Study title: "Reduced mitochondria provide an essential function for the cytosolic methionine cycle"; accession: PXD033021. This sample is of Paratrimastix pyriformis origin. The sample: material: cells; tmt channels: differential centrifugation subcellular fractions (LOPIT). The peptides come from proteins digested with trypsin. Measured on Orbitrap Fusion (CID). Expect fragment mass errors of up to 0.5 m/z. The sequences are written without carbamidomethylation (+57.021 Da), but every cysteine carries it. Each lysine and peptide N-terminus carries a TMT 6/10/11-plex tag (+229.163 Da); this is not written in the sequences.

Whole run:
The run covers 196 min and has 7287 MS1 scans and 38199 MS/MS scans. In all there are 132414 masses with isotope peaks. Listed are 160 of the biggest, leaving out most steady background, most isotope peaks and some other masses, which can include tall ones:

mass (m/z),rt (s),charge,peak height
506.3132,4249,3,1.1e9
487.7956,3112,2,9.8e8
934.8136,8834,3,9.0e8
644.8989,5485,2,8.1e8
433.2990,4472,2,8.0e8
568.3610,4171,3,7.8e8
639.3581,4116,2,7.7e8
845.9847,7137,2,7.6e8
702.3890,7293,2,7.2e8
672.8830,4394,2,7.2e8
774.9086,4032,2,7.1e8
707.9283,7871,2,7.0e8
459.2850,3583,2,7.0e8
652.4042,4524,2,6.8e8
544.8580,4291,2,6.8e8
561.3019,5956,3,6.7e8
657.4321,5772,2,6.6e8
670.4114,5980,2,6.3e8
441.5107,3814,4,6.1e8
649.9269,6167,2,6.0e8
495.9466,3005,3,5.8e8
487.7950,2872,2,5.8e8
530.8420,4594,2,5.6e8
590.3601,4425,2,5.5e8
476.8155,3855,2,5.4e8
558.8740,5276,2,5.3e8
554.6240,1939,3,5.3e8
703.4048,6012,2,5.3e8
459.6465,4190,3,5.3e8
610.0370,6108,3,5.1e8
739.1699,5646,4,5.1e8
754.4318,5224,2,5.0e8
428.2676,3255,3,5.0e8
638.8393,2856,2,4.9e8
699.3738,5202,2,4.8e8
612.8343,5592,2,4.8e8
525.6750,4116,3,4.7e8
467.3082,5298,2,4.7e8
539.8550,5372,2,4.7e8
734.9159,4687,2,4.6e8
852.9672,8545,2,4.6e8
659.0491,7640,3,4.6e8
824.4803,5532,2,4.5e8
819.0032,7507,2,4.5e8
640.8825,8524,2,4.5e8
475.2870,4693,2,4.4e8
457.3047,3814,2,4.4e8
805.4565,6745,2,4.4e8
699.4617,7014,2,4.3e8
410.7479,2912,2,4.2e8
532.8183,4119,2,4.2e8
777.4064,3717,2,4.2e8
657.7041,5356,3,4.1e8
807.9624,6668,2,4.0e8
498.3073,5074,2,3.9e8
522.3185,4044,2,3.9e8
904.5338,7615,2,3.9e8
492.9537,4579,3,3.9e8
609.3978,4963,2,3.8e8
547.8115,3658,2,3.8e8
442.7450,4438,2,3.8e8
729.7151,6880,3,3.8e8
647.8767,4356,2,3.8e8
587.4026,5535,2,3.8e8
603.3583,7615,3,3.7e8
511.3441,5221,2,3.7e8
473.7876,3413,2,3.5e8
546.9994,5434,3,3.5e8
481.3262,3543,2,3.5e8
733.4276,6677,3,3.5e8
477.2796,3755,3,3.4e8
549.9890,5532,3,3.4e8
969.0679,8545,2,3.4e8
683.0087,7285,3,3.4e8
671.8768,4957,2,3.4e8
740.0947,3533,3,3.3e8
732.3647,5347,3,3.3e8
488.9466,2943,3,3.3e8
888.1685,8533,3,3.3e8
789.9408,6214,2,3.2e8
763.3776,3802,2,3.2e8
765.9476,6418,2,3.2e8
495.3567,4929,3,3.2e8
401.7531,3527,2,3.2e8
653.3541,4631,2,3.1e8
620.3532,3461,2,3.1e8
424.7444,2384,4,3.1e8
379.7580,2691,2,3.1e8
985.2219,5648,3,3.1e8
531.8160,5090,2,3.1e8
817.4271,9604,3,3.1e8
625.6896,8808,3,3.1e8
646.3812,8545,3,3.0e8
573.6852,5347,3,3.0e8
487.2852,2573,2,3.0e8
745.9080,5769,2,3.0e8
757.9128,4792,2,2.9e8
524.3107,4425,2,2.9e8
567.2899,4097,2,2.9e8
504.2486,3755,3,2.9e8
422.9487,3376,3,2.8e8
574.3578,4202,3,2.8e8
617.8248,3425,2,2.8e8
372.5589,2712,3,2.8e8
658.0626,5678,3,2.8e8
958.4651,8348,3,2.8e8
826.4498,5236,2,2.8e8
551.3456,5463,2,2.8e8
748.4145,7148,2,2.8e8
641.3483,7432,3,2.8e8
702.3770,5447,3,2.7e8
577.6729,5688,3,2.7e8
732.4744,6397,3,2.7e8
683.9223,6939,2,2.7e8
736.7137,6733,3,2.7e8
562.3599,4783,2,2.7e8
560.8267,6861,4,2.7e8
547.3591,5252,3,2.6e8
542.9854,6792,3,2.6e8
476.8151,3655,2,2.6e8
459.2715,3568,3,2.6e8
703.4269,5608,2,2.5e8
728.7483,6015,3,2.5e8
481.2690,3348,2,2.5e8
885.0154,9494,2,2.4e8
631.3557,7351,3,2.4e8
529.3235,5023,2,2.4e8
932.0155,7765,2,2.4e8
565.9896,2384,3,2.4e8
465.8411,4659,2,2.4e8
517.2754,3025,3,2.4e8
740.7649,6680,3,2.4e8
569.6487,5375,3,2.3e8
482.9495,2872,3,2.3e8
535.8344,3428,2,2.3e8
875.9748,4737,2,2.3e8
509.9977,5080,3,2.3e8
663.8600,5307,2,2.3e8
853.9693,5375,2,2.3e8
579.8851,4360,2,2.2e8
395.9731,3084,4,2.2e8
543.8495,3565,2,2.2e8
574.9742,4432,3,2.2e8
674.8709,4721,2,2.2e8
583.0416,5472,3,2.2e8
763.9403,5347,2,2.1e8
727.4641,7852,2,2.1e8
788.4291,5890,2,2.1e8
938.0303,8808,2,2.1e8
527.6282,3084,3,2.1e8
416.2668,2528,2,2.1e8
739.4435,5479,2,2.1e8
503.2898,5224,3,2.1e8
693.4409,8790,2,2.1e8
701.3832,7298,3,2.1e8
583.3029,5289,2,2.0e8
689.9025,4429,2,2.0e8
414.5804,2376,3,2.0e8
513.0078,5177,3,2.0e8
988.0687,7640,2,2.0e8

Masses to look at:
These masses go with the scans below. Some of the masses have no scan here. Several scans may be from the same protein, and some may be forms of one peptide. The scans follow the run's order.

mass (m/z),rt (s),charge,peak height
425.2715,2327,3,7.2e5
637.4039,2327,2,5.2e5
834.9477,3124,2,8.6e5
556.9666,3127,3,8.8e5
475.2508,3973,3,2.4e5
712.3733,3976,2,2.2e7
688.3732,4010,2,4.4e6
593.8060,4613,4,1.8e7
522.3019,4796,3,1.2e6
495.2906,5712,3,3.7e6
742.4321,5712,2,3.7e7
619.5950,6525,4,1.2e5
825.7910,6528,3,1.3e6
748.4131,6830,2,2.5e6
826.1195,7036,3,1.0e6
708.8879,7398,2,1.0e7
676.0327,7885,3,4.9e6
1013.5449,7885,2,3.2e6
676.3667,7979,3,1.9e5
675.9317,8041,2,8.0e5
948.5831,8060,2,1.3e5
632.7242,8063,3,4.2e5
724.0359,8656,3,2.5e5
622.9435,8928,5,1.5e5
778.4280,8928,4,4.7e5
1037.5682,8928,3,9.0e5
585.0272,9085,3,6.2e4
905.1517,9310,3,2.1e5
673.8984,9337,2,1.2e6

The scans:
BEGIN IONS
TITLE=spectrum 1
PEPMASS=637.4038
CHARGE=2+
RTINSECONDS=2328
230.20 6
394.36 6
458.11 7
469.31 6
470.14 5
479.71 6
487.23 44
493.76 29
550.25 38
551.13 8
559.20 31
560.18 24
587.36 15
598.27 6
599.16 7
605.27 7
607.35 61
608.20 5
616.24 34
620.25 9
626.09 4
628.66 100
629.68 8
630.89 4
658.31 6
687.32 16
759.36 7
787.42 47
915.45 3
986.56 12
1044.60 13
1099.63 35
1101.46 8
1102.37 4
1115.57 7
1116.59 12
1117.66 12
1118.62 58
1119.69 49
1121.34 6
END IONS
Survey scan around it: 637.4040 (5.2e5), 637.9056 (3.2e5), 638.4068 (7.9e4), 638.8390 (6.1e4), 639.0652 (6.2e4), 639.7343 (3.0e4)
Suggested sequence: KAEQALR
Match confidence: 0.99
Source protein: Trehalose synthase/amylase TreS (PAPYR_7792, A0ABQ8UC65)
What each peak is:
487.23: y4
616.24: y5
687.32: y6
587.36: b1
658.31: b2
787.42: b3
915.45: b4
986.56: b5
493.76: b5^2
1099.63: b6
550.25: b6^2
469.31: y4-H2O
598.27: y5-H2O
599.16: y5-NH3
759.36: a3
628.66: parent-H2O^2

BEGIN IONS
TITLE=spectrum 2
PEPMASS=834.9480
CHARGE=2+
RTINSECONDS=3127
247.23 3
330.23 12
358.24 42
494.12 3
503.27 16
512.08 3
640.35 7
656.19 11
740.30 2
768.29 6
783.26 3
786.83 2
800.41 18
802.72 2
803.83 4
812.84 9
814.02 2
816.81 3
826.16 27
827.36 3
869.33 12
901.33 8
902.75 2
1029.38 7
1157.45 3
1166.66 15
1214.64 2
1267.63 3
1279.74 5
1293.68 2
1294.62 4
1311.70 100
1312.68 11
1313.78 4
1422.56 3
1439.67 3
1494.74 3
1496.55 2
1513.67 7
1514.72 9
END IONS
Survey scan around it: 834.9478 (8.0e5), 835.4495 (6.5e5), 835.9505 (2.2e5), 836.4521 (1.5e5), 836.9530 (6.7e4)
Suggested sequence: QPGQQTPAELSQR
Match confidence: 0.99
Source protein: Trehalose synthase/amylase TreS (PAPYR_7792, A0ABQ8UC65)
What each peak is:
503.27: y4
800.41: y7
901.33: y8
1029.38: y9
1157.45: y10
1214.64: y11
1311.70: y12
656.19: y12^2
358.24: b1
512.08: b3
640.35: b4
768.29: b5
869.33: b6
1166.66: b9
1279.74: b10
1494.74: b12
783.26: y7-NH3
1293.68: y12-H2O
1294.62: y12-NH3
494.12: b3-H2O
330.23: a1
740.30: a5
826.16: parent-H2O^2
1312.68: y12+i

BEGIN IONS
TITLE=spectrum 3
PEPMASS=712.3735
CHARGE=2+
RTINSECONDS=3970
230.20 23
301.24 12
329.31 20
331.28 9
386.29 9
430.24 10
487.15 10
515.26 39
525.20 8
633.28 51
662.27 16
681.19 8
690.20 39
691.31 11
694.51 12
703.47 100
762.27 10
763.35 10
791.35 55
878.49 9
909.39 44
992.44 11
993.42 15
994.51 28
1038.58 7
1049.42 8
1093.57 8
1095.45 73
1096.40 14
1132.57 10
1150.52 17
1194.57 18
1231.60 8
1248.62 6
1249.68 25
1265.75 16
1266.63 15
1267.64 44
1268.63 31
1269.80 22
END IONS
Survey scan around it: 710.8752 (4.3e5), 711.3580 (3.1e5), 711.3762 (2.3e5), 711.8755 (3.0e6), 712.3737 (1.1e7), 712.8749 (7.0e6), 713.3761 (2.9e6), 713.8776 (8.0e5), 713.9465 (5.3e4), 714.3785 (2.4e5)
Suggested sequence: VGEFESNGTVR
Match confidence: 0.99
Source protein: Polymer-forming cytoskeletal family protein (PAPYR_5260, A0ABQ8UIC7)
What each peak is:
633.28: y6
762.27: y7
909.39: y8
1038.58: y9
1095.45: y10
329.31: b1
386.29: b2
515.26: b3
662.27: b4
791.35: b5
878.49: b6
992.44: b7
1049.42: b8
1150.52: b9
1249.68: b10
1132.57: b9-H2O
1231.60: b10-H2O
301.24: a1
487.15: a3
763.35: a5
703.47: parent-H2O^2
1096.40: y10+i

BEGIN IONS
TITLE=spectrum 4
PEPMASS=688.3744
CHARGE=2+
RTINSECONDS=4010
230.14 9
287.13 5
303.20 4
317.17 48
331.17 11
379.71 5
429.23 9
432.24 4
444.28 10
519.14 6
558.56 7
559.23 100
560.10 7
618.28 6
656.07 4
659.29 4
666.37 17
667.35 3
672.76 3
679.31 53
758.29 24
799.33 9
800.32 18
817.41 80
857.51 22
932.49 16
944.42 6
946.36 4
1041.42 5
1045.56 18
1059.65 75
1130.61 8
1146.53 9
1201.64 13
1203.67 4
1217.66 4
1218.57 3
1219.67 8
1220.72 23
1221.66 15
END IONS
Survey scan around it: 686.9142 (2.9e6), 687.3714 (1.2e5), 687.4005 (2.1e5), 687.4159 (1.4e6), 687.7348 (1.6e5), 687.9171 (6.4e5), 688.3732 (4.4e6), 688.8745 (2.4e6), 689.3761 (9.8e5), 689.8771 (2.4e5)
Suggested sequence: TIDQAVSDAAR
Match confidence: 0.99
Source protein: Trehalose synthase/amylase TreS (PAPYR_7792, A0ABQ8UC65)
What each peak is:
317.17: y3
432.24: y4
519.14: y5
618.28: y6
817.41: y8
932.49: y9
1045.56: y10
331.17: b1
444.28: b2
559.23: b3
758.29: b5
857.51: b6
944.42: b7
1059.65: b8
1130.61: b9
1201.64: b10
799.33: y8-H2O
800.32: y8-NH3
1041.42: b8-H2O
303.20: a1
659.29: a4
679.31: parent-H2O^2
560.10: b3+i

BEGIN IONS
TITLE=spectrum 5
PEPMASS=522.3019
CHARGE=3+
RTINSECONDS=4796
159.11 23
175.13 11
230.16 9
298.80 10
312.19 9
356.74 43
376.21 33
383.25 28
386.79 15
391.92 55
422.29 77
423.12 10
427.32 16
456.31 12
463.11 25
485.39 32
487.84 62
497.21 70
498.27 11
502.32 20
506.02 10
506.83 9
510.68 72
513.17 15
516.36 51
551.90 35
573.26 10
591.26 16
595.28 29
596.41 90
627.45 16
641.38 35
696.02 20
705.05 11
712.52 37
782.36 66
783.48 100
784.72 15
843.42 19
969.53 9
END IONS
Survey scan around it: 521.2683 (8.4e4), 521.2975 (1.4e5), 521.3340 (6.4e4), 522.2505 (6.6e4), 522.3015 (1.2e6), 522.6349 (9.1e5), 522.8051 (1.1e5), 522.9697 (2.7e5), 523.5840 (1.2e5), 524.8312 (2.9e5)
Suggested sequence: IIANAAWVNAHR
Match confidence: 0.99
Source protein: Uncharacterized protein (PAPYR_6917, A0ABQ8UI28)
What each peak is:
175.13: y1
312.19: y2
383.25: y3
497.21: y4
596.41: y5
298.80: y5^2
782.36: y6
391.92: y6^2
427.32: y7^2
463.11: y8^2
456.31: b2
641.38: b4
712.52: b5
783.48: b6
969.53: b7
485.39: b7^2
627.45: b10^2
696.02: b11^2
516.36: parent-H2O^3
159.11: W immonium
498.27: y4+i

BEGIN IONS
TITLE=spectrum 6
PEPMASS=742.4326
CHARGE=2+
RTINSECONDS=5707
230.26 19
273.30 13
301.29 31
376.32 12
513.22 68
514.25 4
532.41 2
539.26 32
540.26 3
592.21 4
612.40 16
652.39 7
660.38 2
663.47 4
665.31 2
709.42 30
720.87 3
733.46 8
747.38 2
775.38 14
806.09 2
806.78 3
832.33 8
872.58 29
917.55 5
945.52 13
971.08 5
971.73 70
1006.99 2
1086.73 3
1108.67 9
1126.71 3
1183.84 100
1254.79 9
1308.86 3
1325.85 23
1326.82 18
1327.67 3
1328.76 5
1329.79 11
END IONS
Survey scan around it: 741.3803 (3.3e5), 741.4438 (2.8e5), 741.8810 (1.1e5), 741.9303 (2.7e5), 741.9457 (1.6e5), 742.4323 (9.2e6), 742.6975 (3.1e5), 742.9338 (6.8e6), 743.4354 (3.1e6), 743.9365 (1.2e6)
Suggested sequence: APDVYGIYK
Match confidence: 0.99
Source protein: Dolichyl-diphosphooligosaccharide--protein glycosyltransferase 48 kDa subunit (PAPYR_4005, A0ABQ8UM99)
What each peak is:
376.32: y1
539.26: y2
652.39: y3
709.42: y4
872.58: y5
971.73: y6
1086.73: y7
1183.84: y8
592.21: y8^2
301.29: b1
513.22: b3
612.40: b4
775.38: b5
832.33: b6
945.52: b7
1108.67: b8
273.30: a1
747.38: a5
917.55: a7
733.46: parent-H2O^2
514.25: b3+i
540.26: y2+i

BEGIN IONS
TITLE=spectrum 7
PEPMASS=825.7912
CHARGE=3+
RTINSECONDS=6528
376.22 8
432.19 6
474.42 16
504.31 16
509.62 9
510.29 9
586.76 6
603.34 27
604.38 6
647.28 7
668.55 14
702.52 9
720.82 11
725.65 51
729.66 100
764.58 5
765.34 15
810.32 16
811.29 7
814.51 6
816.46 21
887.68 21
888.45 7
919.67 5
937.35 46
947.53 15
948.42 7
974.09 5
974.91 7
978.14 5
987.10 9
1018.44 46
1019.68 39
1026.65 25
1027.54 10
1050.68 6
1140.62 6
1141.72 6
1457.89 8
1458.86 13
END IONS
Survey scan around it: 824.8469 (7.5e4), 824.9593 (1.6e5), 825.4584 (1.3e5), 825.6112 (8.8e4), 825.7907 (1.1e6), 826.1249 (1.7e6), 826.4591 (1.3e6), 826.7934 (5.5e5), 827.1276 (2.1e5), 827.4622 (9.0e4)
Suggested sequence: FGVNYHAPGYNPLNVVQK
Match confidence: 0.99
Source protein: Dolichyl-diphosphooligosaccharide--protein glycosyltransferase 48 kDa subunit (PAPYR_4005, A0ABQ8UM99)
What each peak is:
376.22: y1
504.31: y2
603.34: y3
702.52: y4
816.46: y5
1026.65: y7
1140.62: y8
1457.89: y11
729.66: y11^2
647.28: b4
810.32: b5
947.53: b6
474.42: b6^2
1018.44: b7
509.62: b7^2
586.76: b9^2
668.55: b10^2
725.65: b11^2
887.68: b14^2
937.35: b15^2
1050.68: b17^2
604.38: y3+i
811.29: b5+i
948.42: b6+i
1027.54: y7+i

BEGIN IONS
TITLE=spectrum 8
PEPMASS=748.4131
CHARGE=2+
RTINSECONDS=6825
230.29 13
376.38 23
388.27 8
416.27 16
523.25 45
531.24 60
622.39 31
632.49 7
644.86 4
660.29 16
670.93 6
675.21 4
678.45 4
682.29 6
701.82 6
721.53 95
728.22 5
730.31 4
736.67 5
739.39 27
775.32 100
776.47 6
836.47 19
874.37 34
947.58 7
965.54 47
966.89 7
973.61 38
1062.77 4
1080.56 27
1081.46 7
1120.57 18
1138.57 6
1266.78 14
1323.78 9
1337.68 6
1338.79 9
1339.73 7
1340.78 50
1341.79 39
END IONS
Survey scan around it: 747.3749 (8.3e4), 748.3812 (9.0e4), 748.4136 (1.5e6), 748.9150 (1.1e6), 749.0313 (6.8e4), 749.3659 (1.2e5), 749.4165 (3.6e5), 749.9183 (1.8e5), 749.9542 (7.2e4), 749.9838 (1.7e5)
Suggested sequence: WDEDVVFK
Match confidence: 0.99
Source protein: Trehalose synthase/amylase TreS (PAPYR_7792, A0ABQ8UC65)
What each peak is:
376.38: y1
523.25: y2
622.39: y3
721.53: y4
836.47: y5
965.54: y6
1080.56: y7
416.27: b1
531.24: b2
660.29: b3
775.32: b4
874.37: b5
973.61: b6
1120.57: b7
947.58: y6-H2O
388.27: a1
739.39: parent-H2O^2
776.47: b4+i
1081.46: y7+i

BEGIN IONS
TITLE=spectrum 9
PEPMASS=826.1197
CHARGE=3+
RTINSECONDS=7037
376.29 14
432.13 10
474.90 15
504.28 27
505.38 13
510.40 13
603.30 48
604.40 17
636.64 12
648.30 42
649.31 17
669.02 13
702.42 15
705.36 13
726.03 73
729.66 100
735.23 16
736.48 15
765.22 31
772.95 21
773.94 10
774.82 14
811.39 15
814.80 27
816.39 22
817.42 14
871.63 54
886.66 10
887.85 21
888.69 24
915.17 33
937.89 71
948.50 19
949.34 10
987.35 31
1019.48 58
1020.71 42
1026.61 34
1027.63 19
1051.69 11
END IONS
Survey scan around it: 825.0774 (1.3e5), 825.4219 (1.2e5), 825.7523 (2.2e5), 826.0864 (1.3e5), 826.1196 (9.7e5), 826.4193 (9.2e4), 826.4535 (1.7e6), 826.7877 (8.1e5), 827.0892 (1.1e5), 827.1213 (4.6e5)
Compared with scan 7, the neutral mass is about 0.99 Da heavier. The peaks in common include scan 7's b14^2, y1, y2, y3, y4, y5, y7 and y11^2.
Suggested sequence: FGVN(deam)YHAPGYNPLNVVQK
Match confidence: 0.95
Source protein: Dolichyl-diphosphooligosaccharide--protein glycosyltransferase 48 kDa subunit (PAPYR_4005, A0ABQ8UM99)
What each peak is:
376.29: y1
504.28: y2
603.30: y3
702.42: y4
816.39: y5
1026.61: y7
729.66: y11^2
765.22: y12^2
915.17: y14^2
648.30: b4
811.39: b5
948.50: b6
474.90: b6^2
1019.48: b7
510.40: b7^2
669.02: b10^2
726.03: b11^2
774.82: b12^2
887.85: b14^2
937.89: b15^2
987.35: b16^2
604.40: y3+i
649.31: b4+i
817.42: y5+i
949.34: b6+i
1027.63: y7+i

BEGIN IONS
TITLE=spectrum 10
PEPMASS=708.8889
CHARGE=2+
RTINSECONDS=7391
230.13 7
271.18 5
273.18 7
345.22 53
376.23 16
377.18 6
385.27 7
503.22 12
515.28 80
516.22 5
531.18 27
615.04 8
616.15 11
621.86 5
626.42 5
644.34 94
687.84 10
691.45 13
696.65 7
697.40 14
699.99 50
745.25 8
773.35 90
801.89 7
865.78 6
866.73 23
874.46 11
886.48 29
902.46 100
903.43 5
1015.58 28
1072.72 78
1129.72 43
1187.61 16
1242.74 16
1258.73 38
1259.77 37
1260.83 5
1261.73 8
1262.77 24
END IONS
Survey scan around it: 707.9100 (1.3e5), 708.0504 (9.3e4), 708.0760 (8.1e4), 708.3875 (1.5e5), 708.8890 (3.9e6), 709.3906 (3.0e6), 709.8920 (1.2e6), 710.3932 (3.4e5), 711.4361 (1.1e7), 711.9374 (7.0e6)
Suggested sequence: DWLEEINIR
Match confidence: 0.99
Source protein: Dolichyl-diphosphooligosaccharide--protein glycosyltransferase 48 kDa subunit (PAPYR_4005, A0ABQ8UM99)
What each peak is:
515.28: y4
773.35: y6
886.48: y7
1072.72: y8
345.22: b1
531.18: b2
902.46: b5
1015.58: b6
1129.72: b7
1242.74: b8
271.18: y2-NH3
385.27: y3-NH3
503.22: a2
874.46: a5
644.34: y5 or b3
699.99: parent-H2O^2
516.22: y4+i
903.43: b5+i

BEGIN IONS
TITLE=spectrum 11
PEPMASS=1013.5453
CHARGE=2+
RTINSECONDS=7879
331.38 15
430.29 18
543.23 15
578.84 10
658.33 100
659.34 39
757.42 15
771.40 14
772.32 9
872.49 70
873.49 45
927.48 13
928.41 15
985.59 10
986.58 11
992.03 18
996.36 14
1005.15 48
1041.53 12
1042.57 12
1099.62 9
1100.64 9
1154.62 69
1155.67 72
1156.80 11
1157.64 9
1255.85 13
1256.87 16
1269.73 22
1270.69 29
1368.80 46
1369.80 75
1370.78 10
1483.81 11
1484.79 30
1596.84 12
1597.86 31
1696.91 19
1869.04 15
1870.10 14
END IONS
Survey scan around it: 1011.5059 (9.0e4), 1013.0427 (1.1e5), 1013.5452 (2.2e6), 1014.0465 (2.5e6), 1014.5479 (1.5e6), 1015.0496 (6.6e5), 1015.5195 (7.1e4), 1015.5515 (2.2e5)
Suggested sequence: TVLDVDLNGVYSAQFR
Match confidence: 0.99
Source protein: Dolichyl-diphosphooligosaccharide--protein glycosyltransferase 48 kDa subunit (PAPYR_4005, A0ABQ8UM99)
What each peak is:
771.40: y6
927.48: y8
1041.53: y9
1154.62: y10
1269.73: y11
1368.80: y12
1483.81: y13
1596.84: y14
331.38: b1
430.29: b2
543.23: b3
658.33: b4
757.42: b5
872.49: b6
985.59: b7
1099.62: b8
1255.85: b10
659.34: b4+i
772.32: y6+i
873.49: b6+i

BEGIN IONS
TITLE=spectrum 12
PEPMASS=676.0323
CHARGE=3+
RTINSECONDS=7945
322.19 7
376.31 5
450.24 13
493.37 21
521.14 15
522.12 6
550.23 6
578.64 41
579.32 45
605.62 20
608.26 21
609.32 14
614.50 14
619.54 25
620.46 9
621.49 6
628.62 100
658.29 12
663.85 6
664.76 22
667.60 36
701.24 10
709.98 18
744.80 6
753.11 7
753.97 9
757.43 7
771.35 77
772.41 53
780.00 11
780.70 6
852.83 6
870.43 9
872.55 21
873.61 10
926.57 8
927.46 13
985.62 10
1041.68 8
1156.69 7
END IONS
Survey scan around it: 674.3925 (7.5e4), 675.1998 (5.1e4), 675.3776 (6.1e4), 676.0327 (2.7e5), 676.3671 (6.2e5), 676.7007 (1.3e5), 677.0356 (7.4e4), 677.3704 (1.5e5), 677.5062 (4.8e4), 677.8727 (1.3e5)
The same neutral mass as scan 11, at another charge. Recurring here: that scan's b4, b5, b6, b7, y6, y8 and y9.
Suggested sequence: TVLDVDLNGVYSAQFR
Match confidence: 0.99
Source protein: Dolichyl-diphosphooligosaccharide--protein glycosyltransferase 48 kDa subunit (PAPYR_4005, A0ABQ8UM99)
What each peak is:
322.19: y2
450.24: y3
608.26: y5
771.35: y6
870.43: y7
927.46: y8
1041.68: y9
658.29: b4
757.43: b5
872.55: b6
985.62: b7
493.37: b7^2
550.23: b8^2
1156.69: b9
579.32: b9^2
628.62: b10^2
709.98: b11^2
852.83: b14^2
926.57: b15^2
619.54: b10-H2O^2
780.00: b13-H2O^2
521.14: y9^2 or y4
873.61: b6+i

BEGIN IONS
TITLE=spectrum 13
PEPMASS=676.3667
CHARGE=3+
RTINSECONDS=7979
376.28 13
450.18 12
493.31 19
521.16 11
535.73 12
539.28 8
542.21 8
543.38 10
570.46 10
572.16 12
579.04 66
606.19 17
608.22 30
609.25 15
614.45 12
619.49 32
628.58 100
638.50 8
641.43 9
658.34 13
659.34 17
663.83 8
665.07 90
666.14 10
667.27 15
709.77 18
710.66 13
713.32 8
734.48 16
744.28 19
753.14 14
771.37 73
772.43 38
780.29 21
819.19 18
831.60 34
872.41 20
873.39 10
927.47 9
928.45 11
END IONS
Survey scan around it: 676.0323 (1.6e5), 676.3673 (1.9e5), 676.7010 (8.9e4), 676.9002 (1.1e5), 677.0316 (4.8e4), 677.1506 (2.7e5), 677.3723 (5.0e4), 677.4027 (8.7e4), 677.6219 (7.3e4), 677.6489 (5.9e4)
Suggested sequence: TVLDVDLNGVYSAQFR as its M+1 isotope
Match confidence: 0.99
Source protein: Dolichyl-diphosphooligosaccharide--protein glycosyltransferase 48 kDa subunit (PAPYR_4005, A0ABQ8UM99)
What each peak is:
450.18: y3
608.22: y5
771.37: y6
927.47: y8
543.38: b3
658.34: b4
872.41: b6
579.04: b9^2
628.58: b10^2
709.77: b11^2
619.49: b10-H2O^2
521.16: y4 or y9^2
609.25: y5+i
772.43: y6+i
873.39: b6+i

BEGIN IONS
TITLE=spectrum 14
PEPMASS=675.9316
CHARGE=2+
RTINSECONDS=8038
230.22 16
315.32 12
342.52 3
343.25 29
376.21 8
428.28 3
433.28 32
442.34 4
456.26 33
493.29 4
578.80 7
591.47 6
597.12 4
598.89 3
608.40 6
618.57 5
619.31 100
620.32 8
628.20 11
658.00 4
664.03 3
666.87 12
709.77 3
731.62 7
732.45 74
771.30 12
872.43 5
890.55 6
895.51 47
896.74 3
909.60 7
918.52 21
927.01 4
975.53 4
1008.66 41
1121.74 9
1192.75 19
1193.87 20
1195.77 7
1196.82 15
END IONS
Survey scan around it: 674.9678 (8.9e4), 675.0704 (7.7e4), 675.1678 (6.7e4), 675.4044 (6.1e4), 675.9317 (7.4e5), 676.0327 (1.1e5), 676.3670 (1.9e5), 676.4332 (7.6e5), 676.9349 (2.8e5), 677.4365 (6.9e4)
Suggested sequence: LLYLWGK
Match confidence: 0.99
Source protein: Uncharacterized protein (PAPYR_6917, A0ABQ8UI28)
What each peak is:
376.21: y1
433.28: y2
619.31: y3
732.45: y4
895.51: y5
1008.66: y6
343.25: b1
456.26: b2
918.52: b5
975.53: b6
315.32: a1
428.28: a2
591.47: a3
890.55: a5
666.87: parent-H2O^2
620.32: y3+i

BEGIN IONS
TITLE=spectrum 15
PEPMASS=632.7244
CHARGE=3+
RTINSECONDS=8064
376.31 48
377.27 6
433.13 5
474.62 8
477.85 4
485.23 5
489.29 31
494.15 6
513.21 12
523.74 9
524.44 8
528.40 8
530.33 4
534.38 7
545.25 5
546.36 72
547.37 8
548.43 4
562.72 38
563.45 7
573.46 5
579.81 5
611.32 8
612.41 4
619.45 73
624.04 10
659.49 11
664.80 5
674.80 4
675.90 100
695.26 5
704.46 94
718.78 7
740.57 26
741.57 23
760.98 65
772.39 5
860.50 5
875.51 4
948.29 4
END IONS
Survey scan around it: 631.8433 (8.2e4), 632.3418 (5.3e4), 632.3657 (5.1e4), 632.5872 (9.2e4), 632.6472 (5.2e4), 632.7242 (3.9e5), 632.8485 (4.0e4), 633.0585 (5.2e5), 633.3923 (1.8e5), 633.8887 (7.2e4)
Suggested sequence: SPAPLSDGAVLLGLK
Match confidence: 0.99
Source protein: Choline-binding surface protein A (PAPYR_7693, A0ABQ8UF18)
What each peak is:
376.31: y1
489.29: y2
546.36: y3
659.49: y4
485.23: b3
477.85: b8^2
513.21: b9^2
562.72: b10^2
619.45: b11^2
675.90: b12^2
704.46: b13^2
760.98: b14^2
528.40: y3-H2O
377.27: y1+i
547.37: y3+i

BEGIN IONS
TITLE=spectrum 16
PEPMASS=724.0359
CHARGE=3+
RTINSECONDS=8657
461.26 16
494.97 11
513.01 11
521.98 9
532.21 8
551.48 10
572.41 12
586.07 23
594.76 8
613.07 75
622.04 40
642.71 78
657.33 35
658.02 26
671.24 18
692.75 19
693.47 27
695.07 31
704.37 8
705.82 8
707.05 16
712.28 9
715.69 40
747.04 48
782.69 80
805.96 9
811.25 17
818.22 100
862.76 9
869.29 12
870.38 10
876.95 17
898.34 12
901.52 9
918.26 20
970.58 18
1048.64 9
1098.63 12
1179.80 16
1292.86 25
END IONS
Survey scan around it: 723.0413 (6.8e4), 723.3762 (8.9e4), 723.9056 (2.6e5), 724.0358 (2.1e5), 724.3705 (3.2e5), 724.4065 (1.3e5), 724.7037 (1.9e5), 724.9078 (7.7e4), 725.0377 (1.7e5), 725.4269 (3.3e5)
Suggested sequence: MQIEADALSLSSYLDER
Match confidence: 0.70
Next best: another sequence or form - 0.30
Source protein: Cell cycle checkpoint control protein RAD9A (PAPYR_4440, A0ABQ8UKD4), if the peptide is right
What each peak is:
532.21: y4
869.29: y7
551.48: b8^2
594.76: b9^2
876.95: b14^2
461.26: a2
695.07: b11^2 or y5

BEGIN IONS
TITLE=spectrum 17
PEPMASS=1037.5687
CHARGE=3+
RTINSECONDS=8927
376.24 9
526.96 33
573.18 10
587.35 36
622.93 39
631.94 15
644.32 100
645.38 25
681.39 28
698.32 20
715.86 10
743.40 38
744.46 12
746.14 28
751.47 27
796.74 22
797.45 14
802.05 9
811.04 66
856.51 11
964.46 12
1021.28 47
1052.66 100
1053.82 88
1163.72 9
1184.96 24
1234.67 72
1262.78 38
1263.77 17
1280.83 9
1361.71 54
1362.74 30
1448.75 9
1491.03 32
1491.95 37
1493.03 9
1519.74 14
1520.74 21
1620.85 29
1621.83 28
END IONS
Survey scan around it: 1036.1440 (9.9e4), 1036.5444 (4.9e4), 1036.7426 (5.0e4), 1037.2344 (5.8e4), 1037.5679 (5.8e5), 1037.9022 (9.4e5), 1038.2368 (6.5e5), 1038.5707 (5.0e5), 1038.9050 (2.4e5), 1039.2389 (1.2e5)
Suggested sequence: VDESADSETVVSATPLDIPVIVGPNK
Match confidence: 0.99
Source protein: Dolichyl-diphosphooligosaccharide--protein glycosyltransferase 48 kDa subunit (PAPYR_4005, A0ABQ8UM99)
What each peak is:
376.24: y1
587.35: y3
644.32: y4
743.40: y5
856.51: y6
1052.66: y8
526.96: y8^2
1280.83: y10
1491.03: y12
746.14: y12^2
796.74: y13^2
573.18: b3
1163.72: b9
1361.71: b11
681.39: b11^2
1448.75: b12
1519.74: b13
1620.85: b14
811.04: b14^2
1184.96: b21^2
751.47: b13-H2O^2
802.05: b14-H2O^2
964.46: b17-H2O^2
1021.28: b18-H2O^2
631.94: b10^2 or y10-H2O^2
1262.78: b23^2 or b10
645.38: y4+i
744.46: y5+i
1362.74: b11+i
1491.95: y12+i
1621.83: b14+i

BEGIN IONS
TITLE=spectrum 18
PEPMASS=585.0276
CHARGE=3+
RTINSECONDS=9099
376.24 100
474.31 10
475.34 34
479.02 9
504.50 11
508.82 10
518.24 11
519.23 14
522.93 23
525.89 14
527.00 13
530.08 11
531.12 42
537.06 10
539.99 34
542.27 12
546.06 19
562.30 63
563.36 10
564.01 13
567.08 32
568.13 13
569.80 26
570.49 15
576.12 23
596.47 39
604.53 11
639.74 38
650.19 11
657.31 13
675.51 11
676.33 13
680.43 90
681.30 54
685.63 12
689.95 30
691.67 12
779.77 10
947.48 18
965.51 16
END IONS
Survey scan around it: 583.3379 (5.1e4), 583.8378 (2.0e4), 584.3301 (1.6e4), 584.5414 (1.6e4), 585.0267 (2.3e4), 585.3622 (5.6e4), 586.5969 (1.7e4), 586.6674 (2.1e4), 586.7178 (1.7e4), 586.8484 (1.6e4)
Suggested sequence: LFSPFGSLISVK
Match confidence: 0.95
Source protein: RRM domain-containing protein (PAPYR_8325, A0ABQ8UAU8)
What each peak is:
376.24: y1
475.34: y2
562.30: y3
675.51: y4
965.51: b7
539.99: b8^2
596.47: b9^2
639.74: b10^2
947.48: b7-H2O
474.31: b7-H2O^2
680.43: b11-H2O^2
563.36: y3+i

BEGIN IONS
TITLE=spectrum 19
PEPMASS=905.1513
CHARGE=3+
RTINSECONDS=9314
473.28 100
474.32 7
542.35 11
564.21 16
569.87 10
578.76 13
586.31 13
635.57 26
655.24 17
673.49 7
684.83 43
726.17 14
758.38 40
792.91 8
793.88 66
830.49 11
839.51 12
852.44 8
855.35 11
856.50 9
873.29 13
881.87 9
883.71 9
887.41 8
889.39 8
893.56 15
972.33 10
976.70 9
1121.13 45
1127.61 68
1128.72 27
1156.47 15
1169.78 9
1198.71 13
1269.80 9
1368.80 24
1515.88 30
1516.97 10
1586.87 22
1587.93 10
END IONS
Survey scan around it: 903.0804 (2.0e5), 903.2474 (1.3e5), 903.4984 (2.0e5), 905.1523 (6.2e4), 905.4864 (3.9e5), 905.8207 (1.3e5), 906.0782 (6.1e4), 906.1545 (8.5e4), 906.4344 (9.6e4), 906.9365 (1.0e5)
Suggested sequence: GEYLYDSVIVFAPEADELPK
Match confidence: 0.90
Source protein: Dolichyl-diphosphooligosaccharide--protein glycosyltransferase 48 kDa subunit (PAPYR_4005, A0ABQ8UM99)
What each peak is:
473.28: y2
586.31: y3
830.49: y5
1127.61: y8
1198.71: y9
673.49: y10^2
855.35: b5
1156.47: b8
578.76: b8^2
1269.80: b9
635.57: b9^2
1368.80: b10
684.83: b10^2
1515.88: b11
758.38: b11^2
1586.87: b12
793.88: b12^2
1121.13: b18^2
1169.78: b19^2
474.32: y2+i
1128.72: y8+i
1516.97: b11+i
1587.93: b12+i

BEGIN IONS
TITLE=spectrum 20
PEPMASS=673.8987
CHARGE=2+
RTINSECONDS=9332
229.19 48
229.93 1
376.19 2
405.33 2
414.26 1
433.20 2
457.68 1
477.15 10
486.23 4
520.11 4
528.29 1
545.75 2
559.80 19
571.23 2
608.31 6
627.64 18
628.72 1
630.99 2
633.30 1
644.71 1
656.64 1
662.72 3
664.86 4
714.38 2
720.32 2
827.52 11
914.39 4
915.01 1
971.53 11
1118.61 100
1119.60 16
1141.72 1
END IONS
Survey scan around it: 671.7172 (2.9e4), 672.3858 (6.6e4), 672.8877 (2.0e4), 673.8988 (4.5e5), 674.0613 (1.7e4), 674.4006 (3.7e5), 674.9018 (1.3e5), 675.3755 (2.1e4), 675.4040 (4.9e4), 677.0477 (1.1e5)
Suggested sequence: IGQVSISGFPL
Match confidence: 0.99
Source protein: Dolichyl-diphosphooligosaccharide--protein glycosyltransferase 48 kDa subunit (PAPYR_4005, A0ABQ8UM99)
What each peak is:
229.19: y2
376.19: y3
433.20: y4
520.11: y5
528.29: b3
714.38: b5
827.52: b6
914.39: b7
971.53: b8
1118.61: b9
664.86: parent-H2O^2
1119.60: b9+i

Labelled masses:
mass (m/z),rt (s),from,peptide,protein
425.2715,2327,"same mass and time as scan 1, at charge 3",KAEQALR,Trehalose synthase/amylase TreS (A0ABQ8UC65)
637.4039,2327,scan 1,KAEQALR,Trehalose synthase/amylase TreS (A0ABQ8UC65)
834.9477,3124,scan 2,QPGQQTPAELSQR,Trehalose synthase/amylase TreS (A0ABQ8UC65)
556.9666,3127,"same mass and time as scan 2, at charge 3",QPGQQTPAELSQR,Trehalose synthase/amylase TreS (A0ABQ8UC65)
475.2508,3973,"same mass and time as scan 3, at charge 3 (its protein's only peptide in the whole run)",VGEFESNGTVR,Polymer-forming cytoskeletal family protein (A0ABQ8UIC7) (rests on one peptide)
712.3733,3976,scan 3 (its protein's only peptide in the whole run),VGEFESNGTVR,Polymer-forming cytoskeletal family protein (A0ABQ8UIC7) (rests on one peptide)
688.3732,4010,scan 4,TIDQAVSDAAR,Trehalose synthase/amylase TreS (A0ABQ8UC65)
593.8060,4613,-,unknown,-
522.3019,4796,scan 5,IIANAAWVNAHR,Uncharacterized protein (A0ABQ8UI28)
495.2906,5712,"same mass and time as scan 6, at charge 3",APDVYGIYK,Dolichyl-diphosphooligosaccharide--protein glycosyltransferase 48 kDa subunit (A0ABQ8UM99)
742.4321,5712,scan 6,APDVYGIYK,Dolichyl-diphosphooligosaccharide--protein glycosyltransferase 48 kDa subunit (A0ABQ8UM99)
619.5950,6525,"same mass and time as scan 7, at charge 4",FGVNYHAPGYNPLNVVQK,Dolichyl-diphosphooligosaccharide--protein glycosyltransferase 48 kDa subunit (A0ABQ8UM99)
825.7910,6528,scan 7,FGVNYHAPGYNPLNVVQK,Dolichyl-diphosphooligosaccharide--protein glycosyltransferase 48 kDa subunit (A0ABQ8UM99)
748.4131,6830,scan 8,WDEDVVFK,Trehalose synthase/amylase TreS (A0ABQ8UC65)
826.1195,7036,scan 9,FGVN(deam)YHAPGYNPLNVVQK,Dolichyl-diphosphooligosaccharide--protein glycosyltransferase 48 kDa subunit (A0ABQ8UM99)
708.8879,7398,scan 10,DWLEEINIR,Dolichyl-diphosphooligosaccharide--protein glycosyltransferase 48 kDa subunit (A0ABQ8UM99)
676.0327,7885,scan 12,TVLDVDLNGVYSAQFR,Dolichyl-diphosphooligosaccharide--protein glycosyltransferase 48 kDa subunit (A0ABQ8UM99)
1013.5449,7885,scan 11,TVLDVDLNGVYSAQFR,Dolichyl-diphosphooligosaccharide--protein glycosyltransferase 48 kDa subunit (A0ABQ8UM99)
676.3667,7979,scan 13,TVLDVDLNGVYSAQFR as its M+1 isotope,Dolichyl-diphosphooligosaccharide--protein glycosyltransferase 48 kDa subunit (A0ABQ8UM99)
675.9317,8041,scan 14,LLYLWGK,Uncharacterized protein (A0ABQ8UI28)
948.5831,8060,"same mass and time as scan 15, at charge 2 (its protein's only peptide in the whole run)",SPAPLSDGAVLLGLK,Choline-binding surface protein A (A0ABQ8UF18) (rests on one peptide)
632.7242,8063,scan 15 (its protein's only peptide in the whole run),SPAPLSDGAVLLGLK,Choline-binding surface protein A (A0ABQ8UF18) (rests on one peptide)
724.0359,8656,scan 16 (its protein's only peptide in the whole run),MQIEADALSLSSYLDER (uncertain),"Cell cycle checkpoint control protein RAD9A (A0ABQ8UKD4), if the peptide is right (rests on one peptide)"
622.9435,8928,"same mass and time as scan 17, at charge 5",VDESADSETVVSATPLDIPVIVGPNK,Dolichyl-diphosphooligosaccharide--protein glycosyltransferase 48 kDa subunit (A0ABQ8UM99)
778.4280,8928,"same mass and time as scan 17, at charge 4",VDESADSETVVSATPLDIPVIVGPNK,Dolichyl-diphosphooligosaccharide--protein glycosyltransferase 48 kDa subunit (A0ABQ8UM99)
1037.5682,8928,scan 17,VDESADSETVVSATPLDIPVIVGPNK,Dolichyl-diphosphooligosaccharide--protein glycosyltransferase 48 kDa subunit (A0ABQ8UM99)
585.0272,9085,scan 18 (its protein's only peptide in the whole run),LFSPFGSLISVK,RRM domain-containing protein (A0ABQ8UAU8) (rests on one peptide)
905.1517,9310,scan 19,GEYLYDSVIVFAPEADELPK,Dolichyl-diphosphooligosaccharide--protein glycosyltransferase 48 kDa subunit (A0ABQ8UM99)
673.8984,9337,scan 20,IGQVSISGFPL,Dolichyl-diphosphooligosaccharide--protein glycosyltransferase 48 kDa subunit (A0ABQ8UM99)

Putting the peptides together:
- Scans 1, 2, 4 and 8: 4 peptides of Trehalose synthase/amylase TreS (PAPYR_7792, A0ABQ8UC65). These scans cover residues 1139-1151, 1170-1180, 1262-1268 and 1291-1298 of its 1330 residues.
- Scans 5 and 14: 2 peptides of Uncharacterized protein (PAPYR_6917, A0ABQ8UI28). These scans cover residues 57-63 and 275-286 of its 401 residues.
- Scans 6, 7, 9, 10, 11, 12, 13, 17, 19 and 20: 7 peptides of Dolichyl-diphosphooligosaccharide--protein glycosyltransferase 48 kDa subunit (PAPYR_4005, A0ABQ8UM99). These scans cover residues 77-96, 121-166 and 323-365 of its 415 residues.